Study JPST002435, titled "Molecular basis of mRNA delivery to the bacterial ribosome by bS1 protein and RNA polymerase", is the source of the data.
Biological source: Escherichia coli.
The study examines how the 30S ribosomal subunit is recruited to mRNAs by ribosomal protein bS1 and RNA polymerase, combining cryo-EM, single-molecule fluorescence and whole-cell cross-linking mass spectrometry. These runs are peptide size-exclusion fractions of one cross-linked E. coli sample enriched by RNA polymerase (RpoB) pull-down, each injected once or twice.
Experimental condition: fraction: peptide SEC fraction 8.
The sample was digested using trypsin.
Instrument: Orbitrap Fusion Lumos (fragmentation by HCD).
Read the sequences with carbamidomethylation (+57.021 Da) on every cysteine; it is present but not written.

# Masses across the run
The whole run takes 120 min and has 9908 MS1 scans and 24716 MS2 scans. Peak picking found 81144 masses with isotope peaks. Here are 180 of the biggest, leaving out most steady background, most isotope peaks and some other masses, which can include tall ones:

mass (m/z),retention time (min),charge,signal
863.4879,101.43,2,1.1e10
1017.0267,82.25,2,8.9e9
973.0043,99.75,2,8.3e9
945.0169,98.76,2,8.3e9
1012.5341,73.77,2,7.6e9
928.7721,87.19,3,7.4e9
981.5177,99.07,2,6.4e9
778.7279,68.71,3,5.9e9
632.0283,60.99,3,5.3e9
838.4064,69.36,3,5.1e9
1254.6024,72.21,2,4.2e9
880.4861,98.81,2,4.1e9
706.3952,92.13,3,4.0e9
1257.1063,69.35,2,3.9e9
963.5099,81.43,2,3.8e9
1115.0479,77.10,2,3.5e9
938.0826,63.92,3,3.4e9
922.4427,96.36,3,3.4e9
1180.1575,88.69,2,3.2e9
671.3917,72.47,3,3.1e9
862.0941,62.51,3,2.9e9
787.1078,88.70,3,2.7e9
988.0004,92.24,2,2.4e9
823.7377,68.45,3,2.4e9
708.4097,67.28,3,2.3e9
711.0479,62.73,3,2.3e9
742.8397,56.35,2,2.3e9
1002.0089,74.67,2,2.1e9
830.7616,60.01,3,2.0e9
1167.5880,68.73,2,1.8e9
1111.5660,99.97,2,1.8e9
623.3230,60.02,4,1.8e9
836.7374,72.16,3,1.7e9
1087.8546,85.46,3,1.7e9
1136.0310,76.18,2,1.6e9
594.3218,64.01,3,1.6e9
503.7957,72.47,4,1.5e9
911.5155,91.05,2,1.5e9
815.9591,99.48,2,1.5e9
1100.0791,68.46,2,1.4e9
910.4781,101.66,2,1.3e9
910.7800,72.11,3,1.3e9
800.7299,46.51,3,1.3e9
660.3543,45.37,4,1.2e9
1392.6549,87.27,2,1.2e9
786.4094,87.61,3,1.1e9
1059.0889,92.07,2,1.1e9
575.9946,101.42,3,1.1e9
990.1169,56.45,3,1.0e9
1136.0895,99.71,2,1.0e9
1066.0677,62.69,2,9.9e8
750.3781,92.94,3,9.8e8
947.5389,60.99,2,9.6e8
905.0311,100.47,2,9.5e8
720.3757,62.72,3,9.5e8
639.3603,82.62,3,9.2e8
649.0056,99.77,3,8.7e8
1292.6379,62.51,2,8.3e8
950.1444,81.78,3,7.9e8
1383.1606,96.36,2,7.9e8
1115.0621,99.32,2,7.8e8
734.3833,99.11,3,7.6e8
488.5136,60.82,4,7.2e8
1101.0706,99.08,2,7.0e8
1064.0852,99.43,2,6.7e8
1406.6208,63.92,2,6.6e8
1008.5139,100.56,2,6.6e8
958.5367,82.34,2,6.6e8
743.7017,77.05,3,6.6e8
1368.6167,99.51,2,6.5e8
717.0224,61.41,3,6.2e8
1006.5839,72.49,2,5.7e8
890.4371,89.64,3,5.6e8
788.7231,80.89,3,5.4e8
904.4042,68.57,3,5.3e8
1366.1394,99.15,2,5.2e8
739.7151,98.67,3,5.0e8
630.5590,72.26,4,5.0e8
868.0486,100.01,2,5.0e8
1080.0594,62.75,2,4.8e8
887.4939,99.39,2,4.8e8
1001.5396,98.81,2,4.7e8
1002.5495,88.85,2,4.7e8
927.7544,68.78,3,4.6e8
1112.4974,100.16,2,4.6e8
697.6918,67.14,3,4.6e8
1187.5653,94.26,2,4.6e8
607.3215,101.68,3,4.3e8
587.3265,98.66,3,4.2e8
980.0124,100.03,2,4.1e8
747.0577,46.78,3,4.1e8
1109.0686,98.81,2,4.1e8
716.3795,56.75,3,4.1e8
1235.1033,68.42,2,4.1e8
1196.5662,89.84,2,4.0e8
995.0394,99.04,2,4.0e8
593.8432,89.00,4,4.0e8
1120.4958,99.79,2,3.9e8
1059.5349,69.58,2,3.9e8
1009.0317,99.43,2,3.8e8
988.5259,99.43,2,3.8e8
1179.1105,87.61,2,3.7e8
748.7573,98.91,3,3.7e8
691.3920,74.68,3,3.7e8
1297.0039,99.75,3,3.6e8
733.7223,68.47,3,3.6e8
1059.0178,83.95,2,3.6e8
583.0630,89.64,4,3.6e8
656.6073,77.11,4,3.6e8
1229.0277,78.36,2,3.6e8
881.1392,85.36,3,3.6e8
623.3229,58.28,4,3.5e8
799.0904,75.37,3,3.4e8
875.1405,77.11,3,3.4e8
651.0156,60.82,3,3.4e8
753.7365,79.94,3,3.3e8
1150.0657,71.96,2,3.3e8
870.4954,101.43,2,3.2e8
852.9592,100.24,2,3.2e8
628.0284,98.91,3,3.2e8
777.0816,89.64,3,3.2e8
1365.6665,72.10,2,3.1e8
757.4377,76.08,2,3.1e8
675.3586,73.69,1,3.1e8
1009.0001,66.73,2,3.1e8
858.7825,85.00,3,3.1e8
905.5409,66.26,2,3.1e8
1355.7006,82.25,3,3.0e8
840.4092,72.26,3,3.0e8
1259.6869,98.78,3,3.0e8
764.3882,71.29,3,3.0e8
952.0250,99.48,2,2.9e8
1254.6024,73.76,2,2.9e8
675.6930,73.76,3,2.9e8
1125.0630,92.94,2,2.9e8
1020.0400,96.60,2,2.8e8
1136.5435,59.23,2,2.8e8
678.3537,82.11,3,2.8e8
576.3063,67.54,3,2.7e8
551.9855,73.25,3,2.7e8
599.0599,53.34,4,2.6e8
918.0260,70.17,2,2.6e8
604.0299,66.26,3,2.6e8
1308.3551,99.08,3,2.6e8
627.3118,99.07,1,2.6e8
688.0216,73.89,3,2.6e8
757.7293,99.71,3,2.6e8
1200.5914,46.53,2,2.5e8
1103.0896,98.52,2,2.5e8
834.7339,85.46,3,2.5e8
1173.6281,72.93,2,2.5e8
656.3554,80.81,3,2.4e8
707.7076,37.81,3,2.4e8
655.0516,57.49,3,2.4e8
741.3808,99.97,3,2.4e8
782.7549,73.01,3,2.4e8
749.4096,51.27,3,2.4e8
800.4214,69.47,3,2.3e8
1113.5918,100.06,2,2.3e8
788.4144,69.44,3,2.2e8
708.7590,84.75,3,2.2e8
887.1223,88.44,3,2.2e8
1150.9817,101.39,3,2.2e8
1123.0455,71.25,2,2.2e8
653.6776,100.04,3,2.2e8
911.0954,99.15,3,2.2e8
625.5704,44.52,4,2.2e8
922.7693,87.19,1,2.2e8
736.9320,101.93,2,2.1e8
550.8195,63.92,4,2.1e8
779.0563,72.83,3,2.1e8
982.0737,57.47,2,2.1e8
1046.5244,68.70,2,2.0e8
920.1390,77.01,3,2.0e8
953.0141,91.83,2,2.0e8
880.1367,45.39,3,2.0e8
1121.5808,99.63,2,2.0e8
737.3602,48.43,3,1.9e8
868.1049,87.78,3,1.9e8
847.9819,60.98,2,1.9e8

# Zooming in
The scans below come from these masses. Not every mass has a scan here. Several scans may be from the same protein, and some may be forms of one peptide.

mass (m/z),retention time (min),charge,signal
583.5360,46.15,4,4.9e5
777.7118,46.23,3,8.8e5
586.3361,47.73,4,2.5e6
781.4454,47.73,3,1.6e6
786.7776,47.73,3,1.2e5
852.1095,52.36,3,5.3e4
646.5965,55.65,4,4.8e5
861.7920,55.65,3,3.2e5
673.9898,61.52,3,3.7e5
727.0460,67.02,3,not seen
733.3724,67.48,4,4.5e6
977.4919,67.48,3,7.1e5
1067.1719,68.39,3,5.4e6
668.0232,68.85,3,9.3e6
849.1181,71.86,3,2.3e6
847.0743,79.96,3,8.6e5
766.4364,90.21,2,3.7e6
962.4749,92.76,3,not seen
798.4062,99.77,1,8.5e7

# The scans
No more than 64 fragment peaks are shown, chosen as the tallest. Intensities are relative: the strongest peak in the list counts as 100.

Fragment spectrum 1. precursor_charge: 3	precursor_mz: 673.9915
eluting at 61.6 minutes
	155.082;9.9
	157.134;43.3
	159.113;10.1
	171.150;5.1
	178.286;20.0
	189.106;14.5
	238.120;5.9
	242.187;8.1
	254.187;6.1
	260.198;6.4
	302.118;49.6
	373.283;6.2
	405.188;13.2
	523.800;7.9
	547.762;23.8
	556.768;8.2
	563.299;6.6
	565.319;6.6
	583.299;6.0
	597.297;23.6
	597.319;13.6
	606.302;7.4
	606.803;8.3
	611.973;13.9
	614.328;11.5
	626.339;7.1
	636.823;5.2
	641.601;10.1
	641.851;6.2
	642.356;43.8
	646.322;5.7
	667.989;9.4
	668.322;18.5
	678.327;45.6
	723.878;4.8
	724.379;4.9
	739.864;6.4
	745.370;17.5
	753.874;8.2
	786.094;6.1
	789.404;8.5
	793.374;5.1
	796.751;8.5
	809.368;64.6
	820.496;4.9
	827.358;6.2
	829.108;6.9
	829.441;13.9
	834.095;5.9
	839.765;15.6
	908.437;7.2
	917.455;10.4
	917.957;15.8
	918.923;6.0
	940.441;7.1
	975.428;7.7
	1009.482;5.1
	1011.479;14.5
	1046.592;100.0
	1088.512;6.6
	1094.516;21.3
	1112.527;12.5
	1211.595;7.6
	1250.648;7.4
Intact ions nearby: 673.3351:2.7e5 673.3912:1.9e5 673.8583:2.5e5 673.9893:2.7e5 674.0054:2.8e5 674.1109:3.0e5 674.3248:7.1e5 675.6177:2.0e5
Labelled peaks: y5 at 563.299, y6 +N[Deamidated] at 678.327, y7 +M at 809.368, y7 2+ at 405.188, y8 +V at 908.437, y9 +T at 1009.482, b8 at 827.358, b9 +L at 940.441, b10 +A at 1011.479, b11 +T at 1112.527, b11 2+ at 556.768, b12 +V at 1211.595, b12 2+ at 606.302, y6-CH4SO at 614.328, y7-CH4SO at 745.370, b11-H2O at 1094.516, b11-H2O 2+ at 547.762, a2 at 171.150, prec-H2O 3+ at 667.989, b12 2+ isotope at 606.803, prec-H2O 3+ isotope at 668.322
Peptide: VVGDHMGMLATVMN[Deamidated]GLAM[Oxidation]R, probability 90%

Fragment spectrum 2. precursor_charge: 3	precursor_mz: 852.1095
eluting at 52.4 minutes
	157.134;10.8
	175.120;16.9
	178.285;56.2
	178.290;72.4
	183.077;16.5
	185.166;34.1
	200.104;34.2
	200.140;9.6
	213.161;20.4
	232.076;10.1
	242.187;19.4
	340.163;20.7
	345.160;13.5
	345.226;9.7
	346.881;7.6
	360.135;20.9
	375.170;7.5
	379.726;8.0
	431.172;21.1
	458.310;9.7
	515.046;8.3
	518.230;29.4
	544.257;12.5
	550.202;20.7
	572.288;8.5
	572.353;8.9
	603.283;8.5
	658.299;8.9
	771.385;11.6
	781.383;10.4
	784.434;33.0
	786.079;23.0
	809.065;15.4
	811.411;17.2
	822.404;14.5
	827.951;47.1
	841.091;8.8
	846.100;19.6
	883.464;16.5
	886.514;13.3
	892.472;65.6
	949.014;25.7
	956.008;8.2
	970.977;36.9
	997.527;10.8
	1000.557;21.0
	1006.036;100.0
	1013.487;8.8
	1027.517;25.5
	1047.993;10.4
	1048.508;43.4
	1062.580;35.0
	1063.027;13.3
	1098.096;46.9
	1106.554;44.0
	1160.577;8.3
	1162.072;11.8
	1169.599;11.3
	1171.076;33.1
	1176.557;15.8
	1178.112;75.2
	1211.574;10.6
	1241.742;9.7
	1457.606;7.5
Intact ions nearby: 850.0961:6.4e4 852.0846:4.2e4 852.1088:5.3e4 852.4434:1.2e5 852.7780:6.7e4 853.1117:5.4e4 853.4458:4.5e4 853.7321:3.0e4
Labelled peaks: y1 +R at 175.120, y3 +VA at 345.226, y4 +L at 458.310, y5 +N at 572.353, y8 +SNL at 886.514, y9 +N at 1000.557, y11 +KL at 1241.742, y14 2+ +PND at 784.434, y15 2+ +S at 827.951, y16 2+ +E at 892.472, y17 2+ +I at 949.014, y18 2+ +N at 1006.036, y19 2+ +I at 1062.580, y20 2+ +A at 1098.096, y21 2+ +C at 1178.112, b2 +AQ at 200.104, b3 +C at 360.135, b4 +A at 431.172, b5 +I at 544.257, b6 +N at 658.299, b7 +I at 771.385, y16-H2O 2+ at 883.464, y18-NH3 2+ at 997.527, y21-NH3 2+ at 1169.599, b2-NH3 at 183.077, prec-H2O 3+ at 846.100, int. LV-CO at 185.166, int. LV at 213.161, int. CA at 232.076, int. KL at 242.187, int. CAI at 345.160
Peptide: AQCAINIESPNDKLNSNLNLVAR, probability 99%

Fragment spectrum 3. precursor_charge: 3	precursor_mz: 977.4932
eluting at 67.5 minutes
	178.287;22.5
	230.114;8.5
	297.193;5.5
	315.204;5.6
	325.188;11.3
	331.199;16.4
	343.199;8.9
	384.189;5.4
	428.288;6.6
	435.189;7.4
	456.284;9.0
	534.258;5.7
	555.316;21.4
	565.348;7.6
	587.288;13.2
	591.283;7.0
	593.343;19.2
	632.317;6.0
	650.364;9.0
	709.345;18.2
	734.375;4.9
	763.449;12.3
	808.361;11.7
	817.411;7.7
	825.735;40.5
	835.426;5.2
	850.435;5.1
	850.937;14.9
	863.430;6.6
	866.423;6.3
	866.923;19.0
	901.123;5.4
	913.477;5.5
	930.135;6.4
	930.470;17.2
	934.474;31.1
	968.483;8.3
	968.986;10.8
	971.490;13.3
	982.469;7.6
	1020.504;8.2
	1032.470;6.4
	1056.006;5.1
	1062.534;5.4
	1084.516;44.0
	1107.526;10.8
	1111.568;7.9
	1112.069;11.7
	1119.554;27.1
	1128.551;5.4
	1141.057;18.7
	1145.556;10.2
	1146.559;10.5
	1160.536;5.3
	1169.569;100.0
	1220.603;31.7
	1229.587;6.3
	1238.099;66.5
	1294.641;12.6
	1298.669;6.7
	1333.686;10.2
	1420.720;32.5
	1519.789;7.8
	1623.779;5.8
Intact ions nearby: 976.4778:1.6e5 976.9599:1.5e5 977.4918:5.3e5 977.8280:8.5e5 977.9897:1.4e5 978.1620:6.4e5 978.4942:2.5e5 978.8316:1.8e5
Labelled peaks: y6 at 709.345, y10 at 1107.526, y11 2+ +R at 632.317, y14 2+ +QLE at 817.411, y17 2+ +SNE at 982.469, y18 2+ +F at 1056.006, y19 2+ +G at 1084.516, y20 2+ +L at 1141.057, y21 2+ +G at 1169.569, y22 2+ +H at 1238.099, y23 2+ +L at 1294.641, y24 3+ +L at 901.123, y25 3+ +S at 930.135, b3 +AAS at 230.114, b4 +L at 343.199, b5 +L at 456.284, b6 +H at 593.343, b7 +G at 650.364, b8 +L at 763.449, b21 2+ at 1111.568, y22-NH3 2+ at 1229.587, b4-H2O at 325.188, a4 at 315.204, a5 at 428.288, a6 at 565.348, prec-H2O 3+ at 971.490, y25 3+ isotope at 930.470, b21 2+ isotope at 1112.069
Peptide: AASLLHGLGFSNEQLERPVSDFSGGWR, probability 90%

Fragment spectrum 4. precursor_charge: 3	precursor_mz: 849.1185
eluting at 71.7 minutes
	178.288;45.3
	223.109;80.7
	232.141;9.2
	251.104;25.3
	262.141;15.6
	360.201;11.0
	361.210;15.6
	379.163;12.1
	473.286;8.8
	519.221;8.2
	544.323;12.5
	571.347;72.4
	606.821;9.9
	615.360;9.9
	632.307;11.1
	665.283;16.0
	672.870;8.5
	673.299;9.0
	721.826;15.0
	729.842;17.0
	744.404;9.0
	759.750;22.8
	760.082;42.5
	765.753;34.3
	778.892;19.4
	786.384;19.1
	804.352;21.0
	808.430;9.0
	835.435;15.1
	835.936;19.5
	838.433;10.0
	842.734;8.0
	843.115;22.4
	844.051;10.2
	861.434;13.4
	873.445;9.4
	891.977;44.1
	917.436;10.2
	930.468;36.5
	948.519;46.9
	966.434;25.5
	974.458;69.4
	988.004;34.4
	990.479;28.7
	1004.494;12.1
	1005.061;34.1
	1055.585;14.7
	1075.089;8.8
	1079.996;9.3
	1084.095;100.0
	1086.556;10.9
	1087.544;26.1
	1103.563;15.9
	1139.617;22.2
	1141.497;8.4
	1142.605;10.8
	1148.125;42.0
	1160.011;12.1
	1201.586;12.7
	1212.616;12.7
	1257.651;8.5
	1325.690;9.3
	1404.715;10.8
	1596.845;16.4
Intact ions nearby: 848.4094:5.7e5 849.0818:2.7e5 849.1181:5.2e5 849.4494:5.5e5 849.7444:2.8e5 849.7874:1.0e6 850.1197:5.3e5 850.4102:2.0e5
Labelled peaks: y2 +DK at 262.141, y3 +V at 361.210, y5 +PI at 571.347, y13 2+ at 778.892, y14 2+ +I at 835.435, y15 2+ +L at 891.977, y16 2+ +I at 948.519, y17 2+ +L at 1005.061, y18 2+ +T at 1055.585, y19 2+ +G at 1084.095, y20 2+ +Q at 1148.125, y20 3+ at 765.753, b2 +SY at 251.104, b3 +Q at 379.163, b17 2+ at 988.004, b20 2+ +PIV at 1142.605, y19-H2O 2+ at 1075.089, y20-NH3 2+ at 1139.617, b5-H2O at 519.221, b6-H2O at 632.307, a2 at 223.109, prec-H2O 3+ at 843.115, y14 2+ isotope at 835.936
Peptide: SYQGTLILISHDRDFLDPIVDK, probability 99%

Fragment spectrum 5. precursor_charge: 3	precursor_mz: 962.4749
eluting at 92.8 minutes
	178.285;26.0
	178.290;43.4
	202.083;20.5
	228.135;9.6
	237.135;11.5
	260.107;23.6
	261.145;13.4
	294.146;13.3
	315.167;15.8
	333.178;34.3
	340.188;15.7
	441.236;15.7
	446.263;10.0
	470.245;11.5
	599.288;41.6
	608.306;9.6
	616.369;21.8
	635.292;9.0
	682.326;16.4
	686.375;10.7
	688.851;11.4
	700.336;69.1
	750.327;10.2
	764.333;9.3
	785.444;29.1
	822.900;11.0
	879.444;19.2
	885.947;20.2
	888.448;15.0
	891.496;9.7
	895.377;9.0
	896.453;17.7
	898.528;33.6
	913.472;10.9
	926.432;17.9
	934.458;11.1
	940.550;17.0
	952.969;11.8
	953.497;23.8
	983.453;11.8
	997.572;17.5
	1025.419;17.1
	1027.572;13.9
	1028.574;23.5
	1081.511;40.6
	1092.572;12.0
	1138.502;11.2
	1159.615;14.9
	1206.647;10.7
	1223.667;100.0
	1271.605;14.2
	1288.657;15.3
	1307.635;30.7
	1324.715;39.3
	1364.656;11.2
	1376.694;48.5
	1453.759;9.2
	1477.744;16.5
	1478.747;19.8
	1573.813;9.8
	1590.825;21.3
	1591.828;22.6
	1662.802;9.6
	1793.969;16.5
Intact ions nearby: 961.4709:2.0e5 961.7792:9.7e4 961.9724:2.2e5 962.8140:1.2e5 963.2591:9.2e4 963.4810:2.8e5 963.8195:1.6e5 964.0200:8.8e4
Labelled peaks: nothing assigned
Peptide: no confident match

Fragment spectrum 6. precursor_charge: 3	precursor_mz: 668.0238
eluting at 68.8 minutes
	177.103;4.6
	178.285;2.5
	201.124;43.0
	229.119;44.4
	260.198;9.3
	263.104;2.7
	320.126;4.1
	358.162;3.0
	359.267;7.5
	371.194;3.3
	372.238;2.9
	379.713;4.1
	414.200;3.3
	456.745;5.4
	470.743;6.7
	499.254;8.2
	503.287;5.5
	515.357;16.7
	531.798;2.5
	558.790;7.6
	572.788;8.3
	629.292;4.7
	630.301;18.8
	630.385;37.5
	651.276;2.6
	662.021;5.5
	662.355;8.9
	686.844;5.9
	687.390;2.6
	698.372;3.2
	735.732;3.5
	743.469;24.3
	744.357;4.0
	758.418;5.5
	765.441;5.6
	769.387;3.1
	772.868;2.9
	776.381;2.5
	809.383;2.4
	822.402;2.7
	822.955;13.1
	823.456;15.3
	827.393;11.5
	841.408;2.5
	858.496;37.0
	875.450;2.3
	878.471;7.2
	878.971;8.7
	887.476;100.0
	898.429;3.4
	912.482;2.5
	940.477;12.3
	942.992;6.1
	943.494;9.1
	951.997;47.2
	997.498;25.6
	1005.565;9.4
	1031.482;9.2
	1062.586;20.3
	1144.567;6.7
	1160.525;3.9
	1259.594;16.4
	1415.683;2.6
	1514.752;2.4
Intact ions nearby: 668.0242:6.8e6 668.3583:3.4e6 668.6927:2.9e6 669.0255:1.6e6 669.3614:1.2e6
Labelled peaks: y2 +IK at 260.198, y3 +V at 359.267, y5 +GV at 515.357, y6 +D at 630.385, y7 +I at 743.469, y7 2+ at 372.238, y8 +D at 858.496, y9 +F at 1005.565, y9 2+ at 503.287, y10 +G at 1062.586, y10 2+ at 531.798, y13 2+ +PTL at 687.390, y14 2+ +R at 765.441, y15 2+ +D at 822.955, y16 2+ +E at 887.476, y17 2+ +E at 951.997, b2 +VE at 229.119, b3 +E at 358.162, b5 +DR at 629.292, b7 +PT at 827.393, b7 2+ at 414.200, b8 +L at 940.477, b8 2+ at 470.743, b9 +G at 997.498, b9 2+ at 499.254, b10 +F at 1144.567, b10 2+ at 572.788, b11 +D at 1259.594, b11 2+ at 630.301, b12 2+ +I at 686.844, b13 2+ +D at 744.357, b14 2+ +G at 772.868, b15 2+ +V at 822.402, y16-H2O 2+ at 878.471, y16-NH3 2+ at 878.971, y17-H2O 2+ at 942.992, b7-H2O at 809.383, a2 at 201.124, a8 at 912.482, prec-H2O 3+ at 662.021, int. FD at 263.104, int. GFD at 320.126, int. DGVV at 371.194, prec-H2O 3+ isotope at 662.355, y15 2+ isotope at 823.456, y17-H2O 2+ isotope at 943.494
Peptide: VEEDRPTLGFDIDGVVIK, probability 99%

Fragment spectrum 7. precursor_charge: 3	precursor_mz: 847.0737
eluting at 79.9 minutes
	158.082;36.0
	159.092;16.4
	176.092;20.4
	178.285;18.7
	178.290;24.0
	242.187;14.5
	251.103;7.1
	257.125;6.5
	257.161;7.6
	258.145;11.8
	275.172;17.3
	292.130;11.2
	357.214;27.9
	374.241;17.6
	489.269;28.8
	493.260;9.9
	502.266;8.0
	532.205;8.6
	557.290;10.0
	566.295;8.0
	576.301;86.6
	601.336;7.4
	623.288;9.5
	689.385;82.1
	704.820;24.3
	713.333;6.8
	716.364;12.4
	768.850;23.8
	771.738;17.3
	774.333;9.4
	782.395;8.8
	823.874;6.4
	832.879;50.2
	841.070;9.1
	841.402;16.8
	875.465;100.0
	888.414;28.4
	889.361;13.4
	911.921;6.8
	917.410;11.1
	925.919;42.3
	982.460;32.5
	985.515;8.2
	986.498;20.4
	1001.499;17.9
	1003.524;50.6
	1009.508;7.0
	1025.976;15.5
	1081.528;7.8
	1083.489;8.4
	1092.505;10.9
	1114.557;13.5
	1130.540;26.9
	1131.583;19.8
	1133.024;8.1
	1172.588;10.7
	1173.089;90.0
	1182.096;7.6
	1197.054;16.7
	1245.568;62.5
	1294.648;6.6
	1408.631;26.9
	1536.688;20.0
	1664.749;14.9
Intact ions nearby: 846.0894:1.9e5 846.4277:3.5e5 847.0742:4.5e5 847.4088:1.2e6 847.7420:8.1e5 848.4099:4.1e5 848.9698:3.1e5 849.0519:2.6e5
Labelled peaks: y2 +QK at 275.172, y3 +V at 374.241, y4 +D at 489.269, y5 +S at 576.301, y6 +L at 689.385, y7 +W at 875.465, y8 +Q at 1003.524, y8 2+ at 502.266, y9 +Q at 1131.583, y9 2+ at 566.295, y10 +Y at 1294.648, b3 +KVE at 357.214, b5 +PF at 601.336, b6 +D at 716.364, b8 +GD at 888.414, b9 +L at 1001.499, b10 +E at 1130.540, b11 +D at 1245.568, b11 2+ at 623.288, b12 +Y at 1408.631, b12 2+ at 704.820, b13 +Q at 1536.688, b13 2+ at 768.850, b14 +Q at 1664.749, b14 2+ at 832.879, b15 2+ +W at 925.919, b16 2+ +L at 982.460, b17 2+ +S at 1025.976, b18 2+ +D at 1083.489, b19 2+ +V at 1133.024, b20 2+ +Q at 1197.054, y2-H2O at 257.161, y2-NH3 at 258.145, y8-H2O at 985.515, y8-NH3 at 986.498, y8-H2O 2+ at 493.260, y9-NH3 at 1114.557, y9-H2O 2+ at 557.290, b14-H2O 2+ at 823.874, b15-NH3 2+ at 917.410, prec-H2O 3+ at 841.070, prec-NH3 3+ at 841.402, int. QQ at 257.125, int. YQ at 292.130, int. PFDGD at 532.205, imm W at 159.092
Peptide: KVEPFDGDLEDYQQWLSDVQK, probability 99%

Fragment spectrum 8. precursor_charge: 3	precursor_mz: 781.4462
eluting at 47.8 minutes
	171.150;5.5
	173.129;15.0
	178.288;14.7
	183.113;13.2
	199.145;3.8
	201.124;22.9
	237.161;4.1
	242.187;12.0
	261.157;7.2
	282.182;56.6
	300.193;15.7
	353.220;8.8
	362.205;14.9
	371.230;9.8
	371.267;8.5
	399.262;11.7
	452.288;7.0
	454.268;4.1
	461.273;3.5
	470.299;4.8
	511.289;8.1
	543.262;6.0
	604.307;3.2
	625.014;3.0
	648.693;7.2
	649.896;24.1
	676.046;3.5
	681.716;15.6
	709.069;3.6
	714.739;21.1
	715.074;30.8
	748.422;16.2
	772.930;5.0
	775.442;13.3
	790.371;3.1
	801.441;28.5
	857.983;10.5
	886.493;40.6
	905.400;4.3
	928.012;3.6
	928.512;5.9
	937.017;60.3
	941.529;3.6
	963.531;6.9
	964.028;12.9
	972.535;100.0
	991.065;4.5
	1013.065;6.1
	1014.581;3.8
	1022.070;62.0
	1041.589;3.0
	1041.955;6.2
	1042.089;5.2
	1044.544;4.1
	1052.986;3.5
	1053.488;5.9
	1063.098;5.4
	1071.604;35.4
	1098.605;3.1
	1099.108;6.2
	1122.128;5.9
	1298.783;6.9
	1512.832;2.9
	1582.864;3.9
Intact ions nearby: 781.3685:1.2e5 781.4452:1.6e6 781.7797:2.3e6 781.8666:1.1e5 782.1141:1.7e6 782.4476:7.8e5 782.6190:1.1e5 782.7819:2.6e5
Labelled peaks: y2 +NK at 261.157, y3 +T at 362.205, y4 +V at 461.273, y9 at 1014.581, y11 +KR at 1298.783, y11 2+ at 649.896, y13 2+ +MD at 772.930, y14 2+ +G at 801.441, y15 2+ +I at 857.983, y16 2+ +G at 886.493, y17 2+ +T at 937.017, y18 2+ +A at 972.535, y19 2+ +V at 1022.070, y19 3+ at 681.716, y20 2+ +V at 1071.604, y20 3+ at 714.739, y21 2+ +T at 1122.128, y21 3+ at 748.422, b2 +VT at 201.124, b3 +V at 300.193, b4 +V at 399.262, b5 +A at 470.299, b11 at 1044.544, b18 2+ at 941.529, b19 2+ +V at 991.065, b20 2+ +T at 1041.589, b21 2+ +N at 1098.605, y17-H2O 2+ at 928.012, y17-NH3 2+ at 928.512, y18-H2O 2+ at 963.531, y18-NH3 2+ at 964.028, y19-H2O 2+ at 1013.065, y20-NH3 2+ at 1063.098, b2-H2O at 183.113, b3-H2O at 282.182, b5-H2O at 452.288, a2 at 173.129, a4 at 371.267, prec-H2O 3+ at 775.442, int. VV-CO at 171.150, int. VV at 199.145, int. TVVA at 371.230, y20 3+ isotope at 715.074, b20 2+ isotope at 1042.089, b21 2+ isotope at 1099.108
Peptide: VTVVATGIGMDKRPEITLVTNK, probability 99%

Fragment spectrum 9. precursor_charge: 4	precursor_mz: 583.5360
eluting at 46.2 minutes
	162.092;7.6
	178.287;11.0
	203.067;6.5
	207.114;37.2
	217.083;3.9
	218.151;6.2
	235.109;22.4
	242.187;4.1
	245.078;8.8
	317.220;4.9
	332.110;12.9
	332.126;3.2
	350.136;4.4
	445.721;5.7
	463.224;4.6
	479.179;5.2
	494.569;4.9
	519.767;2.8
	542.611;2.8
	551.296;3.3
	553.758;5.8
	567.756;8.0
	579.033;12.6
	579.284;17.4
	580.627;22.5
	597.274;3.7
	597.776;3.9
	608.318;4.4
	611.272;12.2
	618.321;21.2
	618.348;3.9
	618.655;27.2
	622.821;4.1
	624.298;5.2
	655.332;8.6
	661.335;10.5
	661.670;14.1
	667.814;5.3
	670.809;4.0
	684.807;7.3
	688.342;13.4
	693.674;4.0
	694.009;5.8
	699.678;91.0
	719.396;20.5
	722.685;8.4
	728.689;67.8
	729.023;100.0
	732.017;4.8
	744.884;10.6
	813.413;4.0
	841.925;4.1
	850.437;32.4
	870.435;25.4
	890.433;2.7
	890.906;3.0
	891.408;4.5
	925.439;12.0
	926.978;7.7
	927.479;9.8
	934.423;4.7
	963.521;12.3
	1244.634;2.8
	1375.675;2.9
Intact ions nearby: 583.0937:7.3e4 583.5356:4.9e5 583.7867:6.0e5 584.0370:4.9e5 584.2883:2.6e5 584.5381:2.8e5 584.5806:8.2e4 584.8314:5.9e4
Labelled peaks: y2 +AK at 218.151, y3 +V at 317.220, y6 +TAE at 618.348, y7 +T at 719.396, y8 +M at 850.437, y9 +I at 963.521, y12 +SGH at 1244.634, y12 2+ at 622.821, y13 +M at 1375.675, y13 2+ at 688.342, y14 2+ +L at 744.884, y15 2+ +H at 813.413, y15 3+ at 542.611, y16 2+ +G at 841.925, y17 2+ +G at 870.435, y17 3+ at 580.627, y18 2+ +I at 926.978, y18 3+ at 618.321, y19 3+ +E at 661.335, y20 3+ +D at 699.678, y21 3+ +S at 728.689, b2 +FS at 235.109, b3 +D at 350.136, b4 +E at 479.179, b13 2+ at 684.807, b14 3+ +I at 494.569, b3-H2O at 332.126, b18-H2O 2+ at 934.423, a2 at 207.114, prec-H2O 4+ at 579.033, prec-NH3 4+ at 579.284, int. SD at 203.067, int. DE-CO at 217.083, int. DE at 245.078, int. SDE at 332.110, y18 3+ isotope at 618.655, y19 3+ isotope at 661.670, y21 3+ isotope at 729.023, y18 2+ isotope at 927.479
Peptide: FSDEIGGHLMSGHIMTTAEVAK, probability 99%

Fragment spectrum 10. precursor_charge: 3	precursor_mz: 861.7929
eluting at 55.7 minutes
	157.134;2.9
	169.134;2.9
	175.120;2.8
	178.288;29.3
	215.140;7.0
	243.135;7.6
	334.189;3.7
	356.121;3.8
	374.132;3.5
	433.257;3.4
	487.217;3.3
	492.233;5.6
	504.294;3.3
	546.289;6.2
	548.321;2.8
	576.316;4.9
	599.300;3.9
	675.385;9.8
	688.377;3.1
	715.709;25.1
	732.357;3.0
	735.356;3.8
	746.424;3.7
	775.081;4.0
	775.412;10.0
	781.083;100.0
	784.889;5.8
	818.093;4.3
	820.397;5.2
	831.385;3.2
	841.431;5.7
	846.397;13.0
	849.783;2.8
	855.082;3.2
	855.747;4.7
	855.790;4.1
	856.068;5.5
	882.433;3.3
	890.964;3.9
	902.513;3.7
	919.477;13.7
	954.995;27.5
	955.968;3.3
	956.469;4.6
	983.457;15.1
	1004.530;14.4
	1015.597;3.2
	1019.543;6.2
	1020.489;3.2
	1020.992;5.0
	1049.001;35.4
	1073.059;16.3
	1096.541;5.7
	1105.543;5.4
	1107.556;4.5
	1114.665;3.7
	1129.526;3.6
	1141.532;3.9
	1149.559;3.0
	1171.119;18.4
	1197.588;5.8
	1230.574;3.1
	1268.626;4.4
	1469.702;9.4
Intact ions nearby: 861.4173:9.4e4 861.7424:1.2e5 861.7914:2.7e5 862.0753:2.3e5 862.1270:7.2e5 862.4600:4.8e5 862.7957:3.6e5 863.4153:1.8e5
Labelled peaks: y1 +R at 175.120, y4 +EIE at 546.289, y6 +AD at 732.357, y7 +N at 846.397, y8 +H at 983.457, y8 2+ at 492.233, y9 +L at 1096.541, y10 +T at 1197.588, y10 2+ at 599.300, y11 +A at 1268.626, y13 +SN at 1469.702, y13 2+ at 735.356, y14 2+ +V at 784.889, y15 2+ +L at 841.431, y16 2+ +V at 890.964, y17 2+ +G at 919.477, y18 2+ +A at 954.995, y19 2+ +V at 1004.530, y20 2+ +H at 1073.059, y22 2+ +PV at 1171.119, y22 3+ at 781.083, b2 +LE at 243.135, b5 +PVH at 576.316, b6 +V at 675.385, b7 +A at 746.424, b9 +GV at 902.513, b10 +L at 1015.597, b11 +V at 1114.665, b20 2+ at 1019.543, a2 at 215.140, a5 at 548.321, prec-H2O 3+ at 855.790, int. PVH at 334.189, int. PVHV at 433.257, int. PVHVA at 504.294
Peptide: LEPVHVAGVLVSNATLHNADEIER, probability 99%
Further peaks fit a co-eluting peptide: GDNSIGEFYSVALTSGHQQADTGTK/3 at m/z 861.74, with b4 at 374.132, b5 at 487.217, y11 at 1129.526, y12 at 1230.574

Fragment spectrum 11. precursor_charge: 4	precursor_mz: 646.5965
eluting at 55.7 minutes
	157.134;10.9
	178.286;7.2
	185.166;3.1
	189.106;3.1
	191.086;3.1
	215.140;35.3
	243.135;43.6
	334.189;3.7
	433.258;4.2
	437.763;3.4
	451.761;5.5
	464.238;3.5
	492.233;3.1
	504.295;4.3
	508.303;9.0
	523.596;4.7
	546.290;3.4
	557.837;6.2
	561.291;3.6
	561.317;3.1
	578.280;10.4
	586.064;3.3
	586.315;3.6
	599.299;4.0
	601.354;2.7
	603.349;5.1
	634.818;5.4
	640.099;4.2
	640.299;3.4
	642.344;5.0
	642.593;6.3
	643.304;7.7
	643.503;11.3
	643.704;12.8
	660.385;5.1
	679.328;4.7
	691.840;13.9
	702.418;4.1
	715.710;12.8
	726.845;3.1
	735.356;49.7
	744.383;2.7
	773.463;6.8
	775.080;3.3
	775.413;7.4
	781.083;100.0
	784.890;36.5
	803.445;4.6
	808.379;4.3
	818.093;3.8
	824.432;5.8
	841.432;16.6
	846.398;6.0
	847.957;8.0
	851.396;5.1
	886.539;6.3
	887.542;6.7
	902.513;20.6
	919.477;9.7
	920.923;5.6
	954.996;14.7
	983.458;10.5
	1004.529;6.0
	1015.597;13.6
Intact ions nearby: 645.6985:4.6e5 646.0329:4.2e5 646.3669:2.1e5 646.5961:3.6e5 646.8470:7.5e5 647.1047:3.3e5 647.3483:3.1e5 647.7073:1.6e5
Same neutral mass as scan 10, in a different charge state and at about the same time. Recurring here: scan 10's y10 2+, y13 2+, y14 2+, y15 2+, y17 2+, y18 2+, y19 2+ and y22 3+.
Labelled peaks: y4 at 546.290, y7 +NAD at 846.398, y8 +H at 983.458, y8 2+ at 492.233, y10 2+ +TL at 599.299, y11 2+ +A at 634.818, y12 2+ +N at 691.840, y13 2+ +S at 735.356, y14 2+ +V at 784.890, y14 3+ at 523.596, y15 2+ +L at 841.432, y15 3+ at 561.291, y17 2+ +GV at 919.477, y18 2+ +A at 954.996, y19 2+ +V at 1004.529, y20 3+ +H at 715.710, y22 3+ +PV at 781.083, y22 4+ at 586.064, b2 +LE at 243.135, b8 at 803.445, b9 +V at 902.513, b9 2+ at 451.761, b10 +L at 1015.597, b10 2+ at 508.303, b11 2+ +V at 557.837, b12 2+ +S at 601.354, y5-H2O at 643.304, y13-NH3 2+ at 726.845, a2 at 215.140, prec-NH3 4+ at 642.344, int. PVH at 334.189, int. PVHV at 433.258, int. PVHVA at 504.295, int. PVHVAG at 561.317, y22 4+ isotope at 586.315, prec-NH3 4+ isotope at 642.593
Peptide: LEPVHVAGVLVSNATLHNADEIER, probability 99%

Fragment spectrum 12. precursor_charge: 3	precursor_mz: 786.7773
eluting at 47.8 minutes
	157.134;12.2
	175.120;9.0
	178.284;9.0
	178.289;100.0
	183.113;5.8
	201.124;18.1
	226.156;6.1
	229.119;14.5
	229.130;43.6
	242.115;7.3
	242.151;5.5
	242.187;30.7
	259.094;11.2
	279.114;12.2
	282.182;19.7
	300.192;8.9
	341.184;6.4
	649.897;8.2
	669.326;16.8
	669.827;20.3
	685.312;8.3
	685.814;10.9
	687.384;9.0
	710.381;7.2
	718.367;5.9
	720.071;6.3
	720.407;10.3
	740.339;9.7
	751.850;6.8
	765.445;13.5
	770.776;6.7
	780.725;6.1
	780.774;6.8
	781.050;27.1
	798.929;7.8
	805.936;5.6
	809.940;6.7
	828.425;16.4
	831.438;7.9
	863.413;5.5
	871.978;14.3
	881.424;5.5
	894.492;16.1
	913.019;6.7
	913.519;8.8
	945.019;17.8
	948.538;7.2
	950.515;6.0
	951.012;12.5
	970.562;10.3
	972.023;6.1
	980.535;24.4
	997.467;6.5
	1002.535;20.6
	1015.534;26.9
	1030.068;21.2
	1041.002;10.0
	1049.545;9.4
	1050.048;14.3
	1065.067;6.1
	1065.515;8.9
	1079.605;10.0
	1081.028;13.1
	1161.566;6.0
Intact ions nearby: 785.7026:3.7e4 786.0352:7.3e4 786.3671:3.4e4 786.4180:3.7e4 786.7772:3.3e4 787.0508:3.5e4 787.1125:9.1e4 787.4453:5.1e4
Relative to scan 8, the neutral mass is about 15.99 Da heavier. The peaks in common include that scan's b2, b3 and y11 2+. Moved by the same mass, divided by the ion's charge: that scan's y16 2+ to 894.492, y17 2+ to 945.019, y18 2+ to 980.535, y19 2+ to 1030.068, y20 2+ to 1079.605.
Labelled peaks: y11 2+ at 649.897, y16 2+ at 894.492, y17 2+ +T at 945.019, y18 2+ +A at 980.535, y19 2+ +V at 1030.068, y20 2+ +V at 1079.605, y20 3+ at 720.071, b2 +VT at 201.124, b3 +V at 300.192, y17-CH4SO 2+ at 913.019, y18-CH4SO 2+ at 948.538, y18-NH3 2+ at 972.023, b2-H2O at 183.113, b3-H2O at 282.182, prec-CH4SO 3+ at 765.445, prec-H2O 3+ at 780.774, y20 3+ isotope at 720.407, y17-CH4SO 2+ isotope at 913.519
Peptide: VTVVATGIGM[Oxidation]DKRPEITLVTNK, probability 90%

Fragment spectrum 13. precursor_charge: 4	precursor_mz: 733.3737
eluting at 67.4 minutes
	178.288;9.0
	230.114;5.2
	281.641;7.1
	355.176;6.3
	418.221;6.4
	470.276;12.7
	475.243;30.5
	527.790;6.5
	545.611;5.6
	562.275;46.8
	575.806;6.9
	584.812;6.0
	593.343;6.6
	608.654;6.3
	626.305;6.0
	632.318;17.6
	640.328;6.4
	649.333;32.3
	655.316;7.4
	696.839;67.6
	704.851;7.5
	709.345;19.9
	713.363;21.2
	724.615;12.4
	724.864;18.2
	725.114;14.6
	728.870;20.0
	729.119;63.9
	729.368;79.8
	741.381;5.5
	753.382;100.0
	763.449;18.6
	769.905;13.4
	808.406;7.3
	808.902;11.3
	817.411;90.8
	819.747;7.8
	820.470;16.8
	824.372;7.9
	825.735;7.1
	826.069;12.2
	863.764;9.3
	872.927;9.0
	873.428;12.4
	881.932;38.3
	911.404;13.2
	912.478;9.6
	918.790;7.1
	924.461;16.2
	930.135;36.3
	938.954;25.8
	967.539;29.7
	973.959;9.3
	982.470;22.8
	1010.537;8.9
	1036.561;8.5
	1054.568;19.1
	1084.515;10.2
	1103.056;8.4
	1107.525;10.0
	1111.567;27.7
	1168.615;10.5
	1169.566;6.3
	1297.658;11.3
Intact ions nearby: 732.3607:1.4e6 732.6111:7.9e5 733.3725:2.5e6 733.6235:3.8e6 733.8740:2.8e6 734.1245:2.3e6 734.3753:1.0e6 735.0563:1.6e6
Same neutral mass as scan 3, at another charge and at about the same time. Recurring here: scan 3's y6, y10, y11 2+, y14 2+, y17 2+, y19 2+, y21 2+ and y25 3+.
Labelled peaks: y3 +GWR at 418.221, y4 +G at 475.243, y5 +S at 562.275, y5 2+ at 281.641, y6 +F at 709.345, y6 2+ at 355.176, y7 +D at 824.372, y8 +S at 911.404, y10 +PV at 1107.525, y11 2+ +R at 632.318, y12 2+ +E at 696.839, y13 2+ +L at 753.382, y14 2+ +Q at 817.411, y15 2+ +E at 881.932, y16 2+ +N at 938.954, y16 3+ at 626.305, y17 2+ +S at 982.470, y17 3+ at 655.316, y19 2+ +GF at 1084.515, y21 2+ +GL at 1169.566, y22 3+ +H at 825.735, y25 3+ +SLL at 930.135, b3 +AAS at 230.114, b6 +LLH at 593.343, b8 +GL at 763.449, b9 +G at 820.470, b10 +F at 967.539, b11 +S at 1054.568, b11 2+ at 527.790, b12 +N at 1168.615, b12 2+ at 584.812, b13 +E at 1297.658, b13 2+ at 649.333, b14 2+ +Q at 713.363, b15 2+ +L at 769.905, b17 2+ +ER at 912.478, b17 3+ at 608.654, b19 2+ +PV at 1010.537, b21 2+ +SD at 1111.567, b21 3+ at 741.381, y14-H2O 2+ at 808.406, y14-NH3 2+ at 808.902, y15-H2O 2+ at 872.927, y17-NH3 2+ at 973.959, b11-H2O at 1036.561, b12-H2O 2+ at 575.806, b13-H2O 2+ at 640.328, b14-NH3 2+ at 704.851, b21-NH3 2+ at 1103.056, prec-H2O 4+ at 728.870, prec-NH3 4+ at 729.119, prec-NH3 4+ isotope at 729.368, y22 3+ isotope at 826.069, y15-H2O 2+ isotope at 873.428
Peptide: AASLLHGLGFSNEQLERPVSDFSGGWR, probability 99%

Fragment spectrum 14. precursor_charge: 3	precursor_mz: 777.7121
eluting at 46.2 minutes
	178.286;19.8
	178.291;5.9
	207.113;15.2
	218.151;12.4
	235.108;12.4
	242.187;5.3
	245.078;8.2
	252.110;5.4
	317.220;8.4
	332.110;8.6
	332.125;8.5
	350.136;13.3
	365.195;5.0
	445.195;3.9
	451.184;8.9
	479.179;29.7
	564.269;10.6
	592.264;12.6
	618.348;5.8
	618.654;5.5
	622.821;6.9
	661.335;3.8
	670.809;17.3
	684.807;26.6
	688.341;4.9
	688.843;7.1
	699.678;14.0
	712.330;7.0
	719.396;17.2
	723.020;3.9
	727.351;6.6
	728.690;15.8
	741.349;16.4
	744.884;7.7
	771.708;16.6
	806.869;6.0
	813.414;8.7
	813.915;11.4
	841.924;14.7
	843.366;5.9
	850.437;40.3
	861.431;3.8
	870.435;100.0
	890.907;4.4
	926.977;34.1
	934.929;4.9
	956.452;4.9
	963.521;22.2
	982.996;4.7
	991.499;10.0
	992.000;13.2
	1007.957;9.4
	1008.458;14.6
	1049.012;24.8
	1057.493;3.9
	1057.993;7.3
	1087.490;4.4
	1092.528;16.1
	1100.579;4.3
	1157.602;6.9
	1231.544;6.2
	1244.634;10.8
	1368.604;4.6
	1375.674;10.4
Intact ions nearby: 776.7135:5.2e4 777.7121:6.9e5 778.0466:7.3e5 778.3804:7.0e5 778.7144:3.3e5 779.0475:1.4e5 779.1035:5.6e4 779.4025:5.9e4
The same neutral mass as scan 9, in a different charge state and at about the same time. Recurring here: that scan's y14 2+, y15 2+, y16 2+, y17 2+, y18 2+, y19 3+, y20 3+ and y21 3+.
Labelled peaks: y2 +AK at 218.151, y3 +V at 317.220, y6 +TAE at 618.348, y7 +T at 719.396, y8 +M at 850.437, y9 +I at 963.521, y10 +H at 1100.579, y11 +G at 1157.602, y12 +S at 1244.634, y12 2+ at 622.821, y13 +M at 1375.674, y13 2+ at 688.341, y14 2+ +L at 744.884, y15 2+ +H at 813.414, y16 2+ +G at 841.924, y17 2+ +G at 870.435, y18 2+ +I at 926.977, y19 2+ +E at 991.499, y19 3+ at 661.335, y20 2+ +D at 1049.012, y20 3+ at 699.678, y21 2+ +S at 1092.528, y21 3+ at 728.690, b2 +FS at 235.108, b3 +D at 350.136, b4 +E at 479.179, b5 +I at 592.264, b8 +GGH at 843.366, b9 +L at 956.452, b10 +M at 1087.490, b12 +SG at 1231.544, b13 +H at 1368.604, b13 2+ at 684.807, b14 2+ +I at 741.349, b15 2+ +M at 806.869, b19 2+ at 1007.957, b20 2+ +V at 1057.493, y17-H2O 2+ at 861.431, b3-H2O at 332.125, a2 at 207.113, a4 at 451.184, a5 at 564.269, prec-H2O 3+ at 771.708, int. DE at 245.078, int. GGH at 252.110, int. SDE at 332.110, int. IGGH at 365.195, int. SDEI at 445.195, y13 2+ isotope at 688.843, y15 2+ isotope at 813.915, y19 2+ isotope at 992.000, b19 2+ isotope at 1008.458, b20 2+ isotope at 1057.993
Peptide: FSDEIGGHLMSGHIMTTAEVAK, probability 99%

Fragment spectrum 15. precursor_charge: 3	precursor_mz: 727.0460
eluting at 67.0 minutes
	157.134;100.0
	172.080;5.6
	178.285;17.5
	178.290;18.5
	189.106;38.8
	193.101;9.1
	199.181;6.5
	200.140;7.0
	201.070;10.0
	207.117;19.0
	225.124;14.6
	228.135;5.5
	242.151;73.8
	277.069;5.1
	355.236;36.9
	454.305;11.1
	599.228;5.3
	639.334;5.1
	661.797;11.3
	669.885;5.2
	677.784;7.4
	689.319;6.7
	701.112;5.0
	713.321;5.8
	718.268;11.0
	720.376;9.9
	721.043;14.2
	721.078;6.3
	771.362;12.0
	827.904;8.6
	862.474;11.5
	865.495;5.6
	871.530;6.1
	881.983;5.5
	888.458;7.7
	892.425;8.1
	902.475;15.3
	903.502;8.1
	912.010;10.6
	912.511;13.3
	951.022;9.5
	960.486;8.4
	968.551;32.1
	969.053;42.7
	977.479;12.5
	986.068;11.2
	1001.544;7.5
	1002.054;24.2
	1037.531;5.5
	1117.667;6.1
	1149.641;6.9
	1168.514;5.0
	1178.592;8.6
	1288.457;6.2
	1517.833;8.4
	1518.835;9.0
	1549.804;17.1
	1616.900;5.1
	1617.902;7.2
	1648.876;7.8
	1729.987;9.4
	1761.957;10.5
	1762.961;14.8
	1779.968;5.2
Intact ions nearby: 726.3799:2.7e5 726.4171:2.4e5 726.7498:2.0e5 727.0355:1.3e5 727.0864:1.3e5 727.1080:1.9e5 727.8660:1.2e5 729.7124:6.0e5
Labelled peaks: nothing assigned
Peptide: unassigned

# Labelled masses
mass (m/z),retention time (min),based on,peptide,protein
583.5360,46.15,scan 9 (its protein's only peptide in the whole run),FSDEIGGHLMSGHIMTTAEVAK,ribC (rests on one peptide)
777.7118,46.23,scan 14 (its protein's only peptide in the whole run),FSDEIGGHLMSGHIMTTAEVAK,ribC (rests on one peptide)
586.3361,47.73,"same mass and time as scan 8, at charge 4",VTVVATGIGMDKRPEITLVTNK,ftsZ
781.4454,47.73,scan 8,VTVVATGIGMDKRPEITLVTNK,ftsZ
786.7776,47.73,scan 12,VTVVATGIGM[Oxidation]DKRPEITLVTNK,ftsZ
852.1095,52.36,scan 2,AQCAINIESPNDKLNSNLNLVAR,yhjJ
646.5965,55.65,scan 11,LEPVHVAGVLVSNATLHNADEIER,ligA
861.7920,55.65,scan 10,LEPVHVAGVLVSNATLHNADEIER,ligA
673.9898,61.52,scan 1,VVGDHMGMLATVMN[Deamidated]GLAM[Oxidation]R,pyrH
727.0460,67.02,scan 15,unlabelled,-
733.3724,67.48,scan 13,AASLLHGLGFSNEQLERPVSDFSGGWR,yheS
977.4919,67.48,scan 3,AASLLHGLGFSNEQLERPVSDFSGGWR,yheS
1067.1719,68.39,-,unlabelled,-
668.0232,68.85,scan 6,VEEDRPTLGFDIDGVVIK,ligA
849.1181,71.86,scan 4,SYQGTLILISHDRDFLDPIVDK,yheS
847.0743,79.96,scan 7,KVEPFDGDLEDYQQWLSDVQK,yheS
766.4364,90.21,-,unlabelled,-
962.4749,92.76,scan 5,unlabelled,-
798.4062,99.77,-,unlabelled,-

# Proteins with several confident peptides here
- Scans 3, 4, 7 and 13: 3 peptides of Probable ATP-binding protein YheS (yheS, P63390). These scans cover residues 129-155, 194-215 and 504-524 of its 637 residues.
- Scans 6, 10 and 11: 2 peptides of DNA ligase (ligA, P15042). These scans cover residues 273-290 and 343-366 of its 671 residues.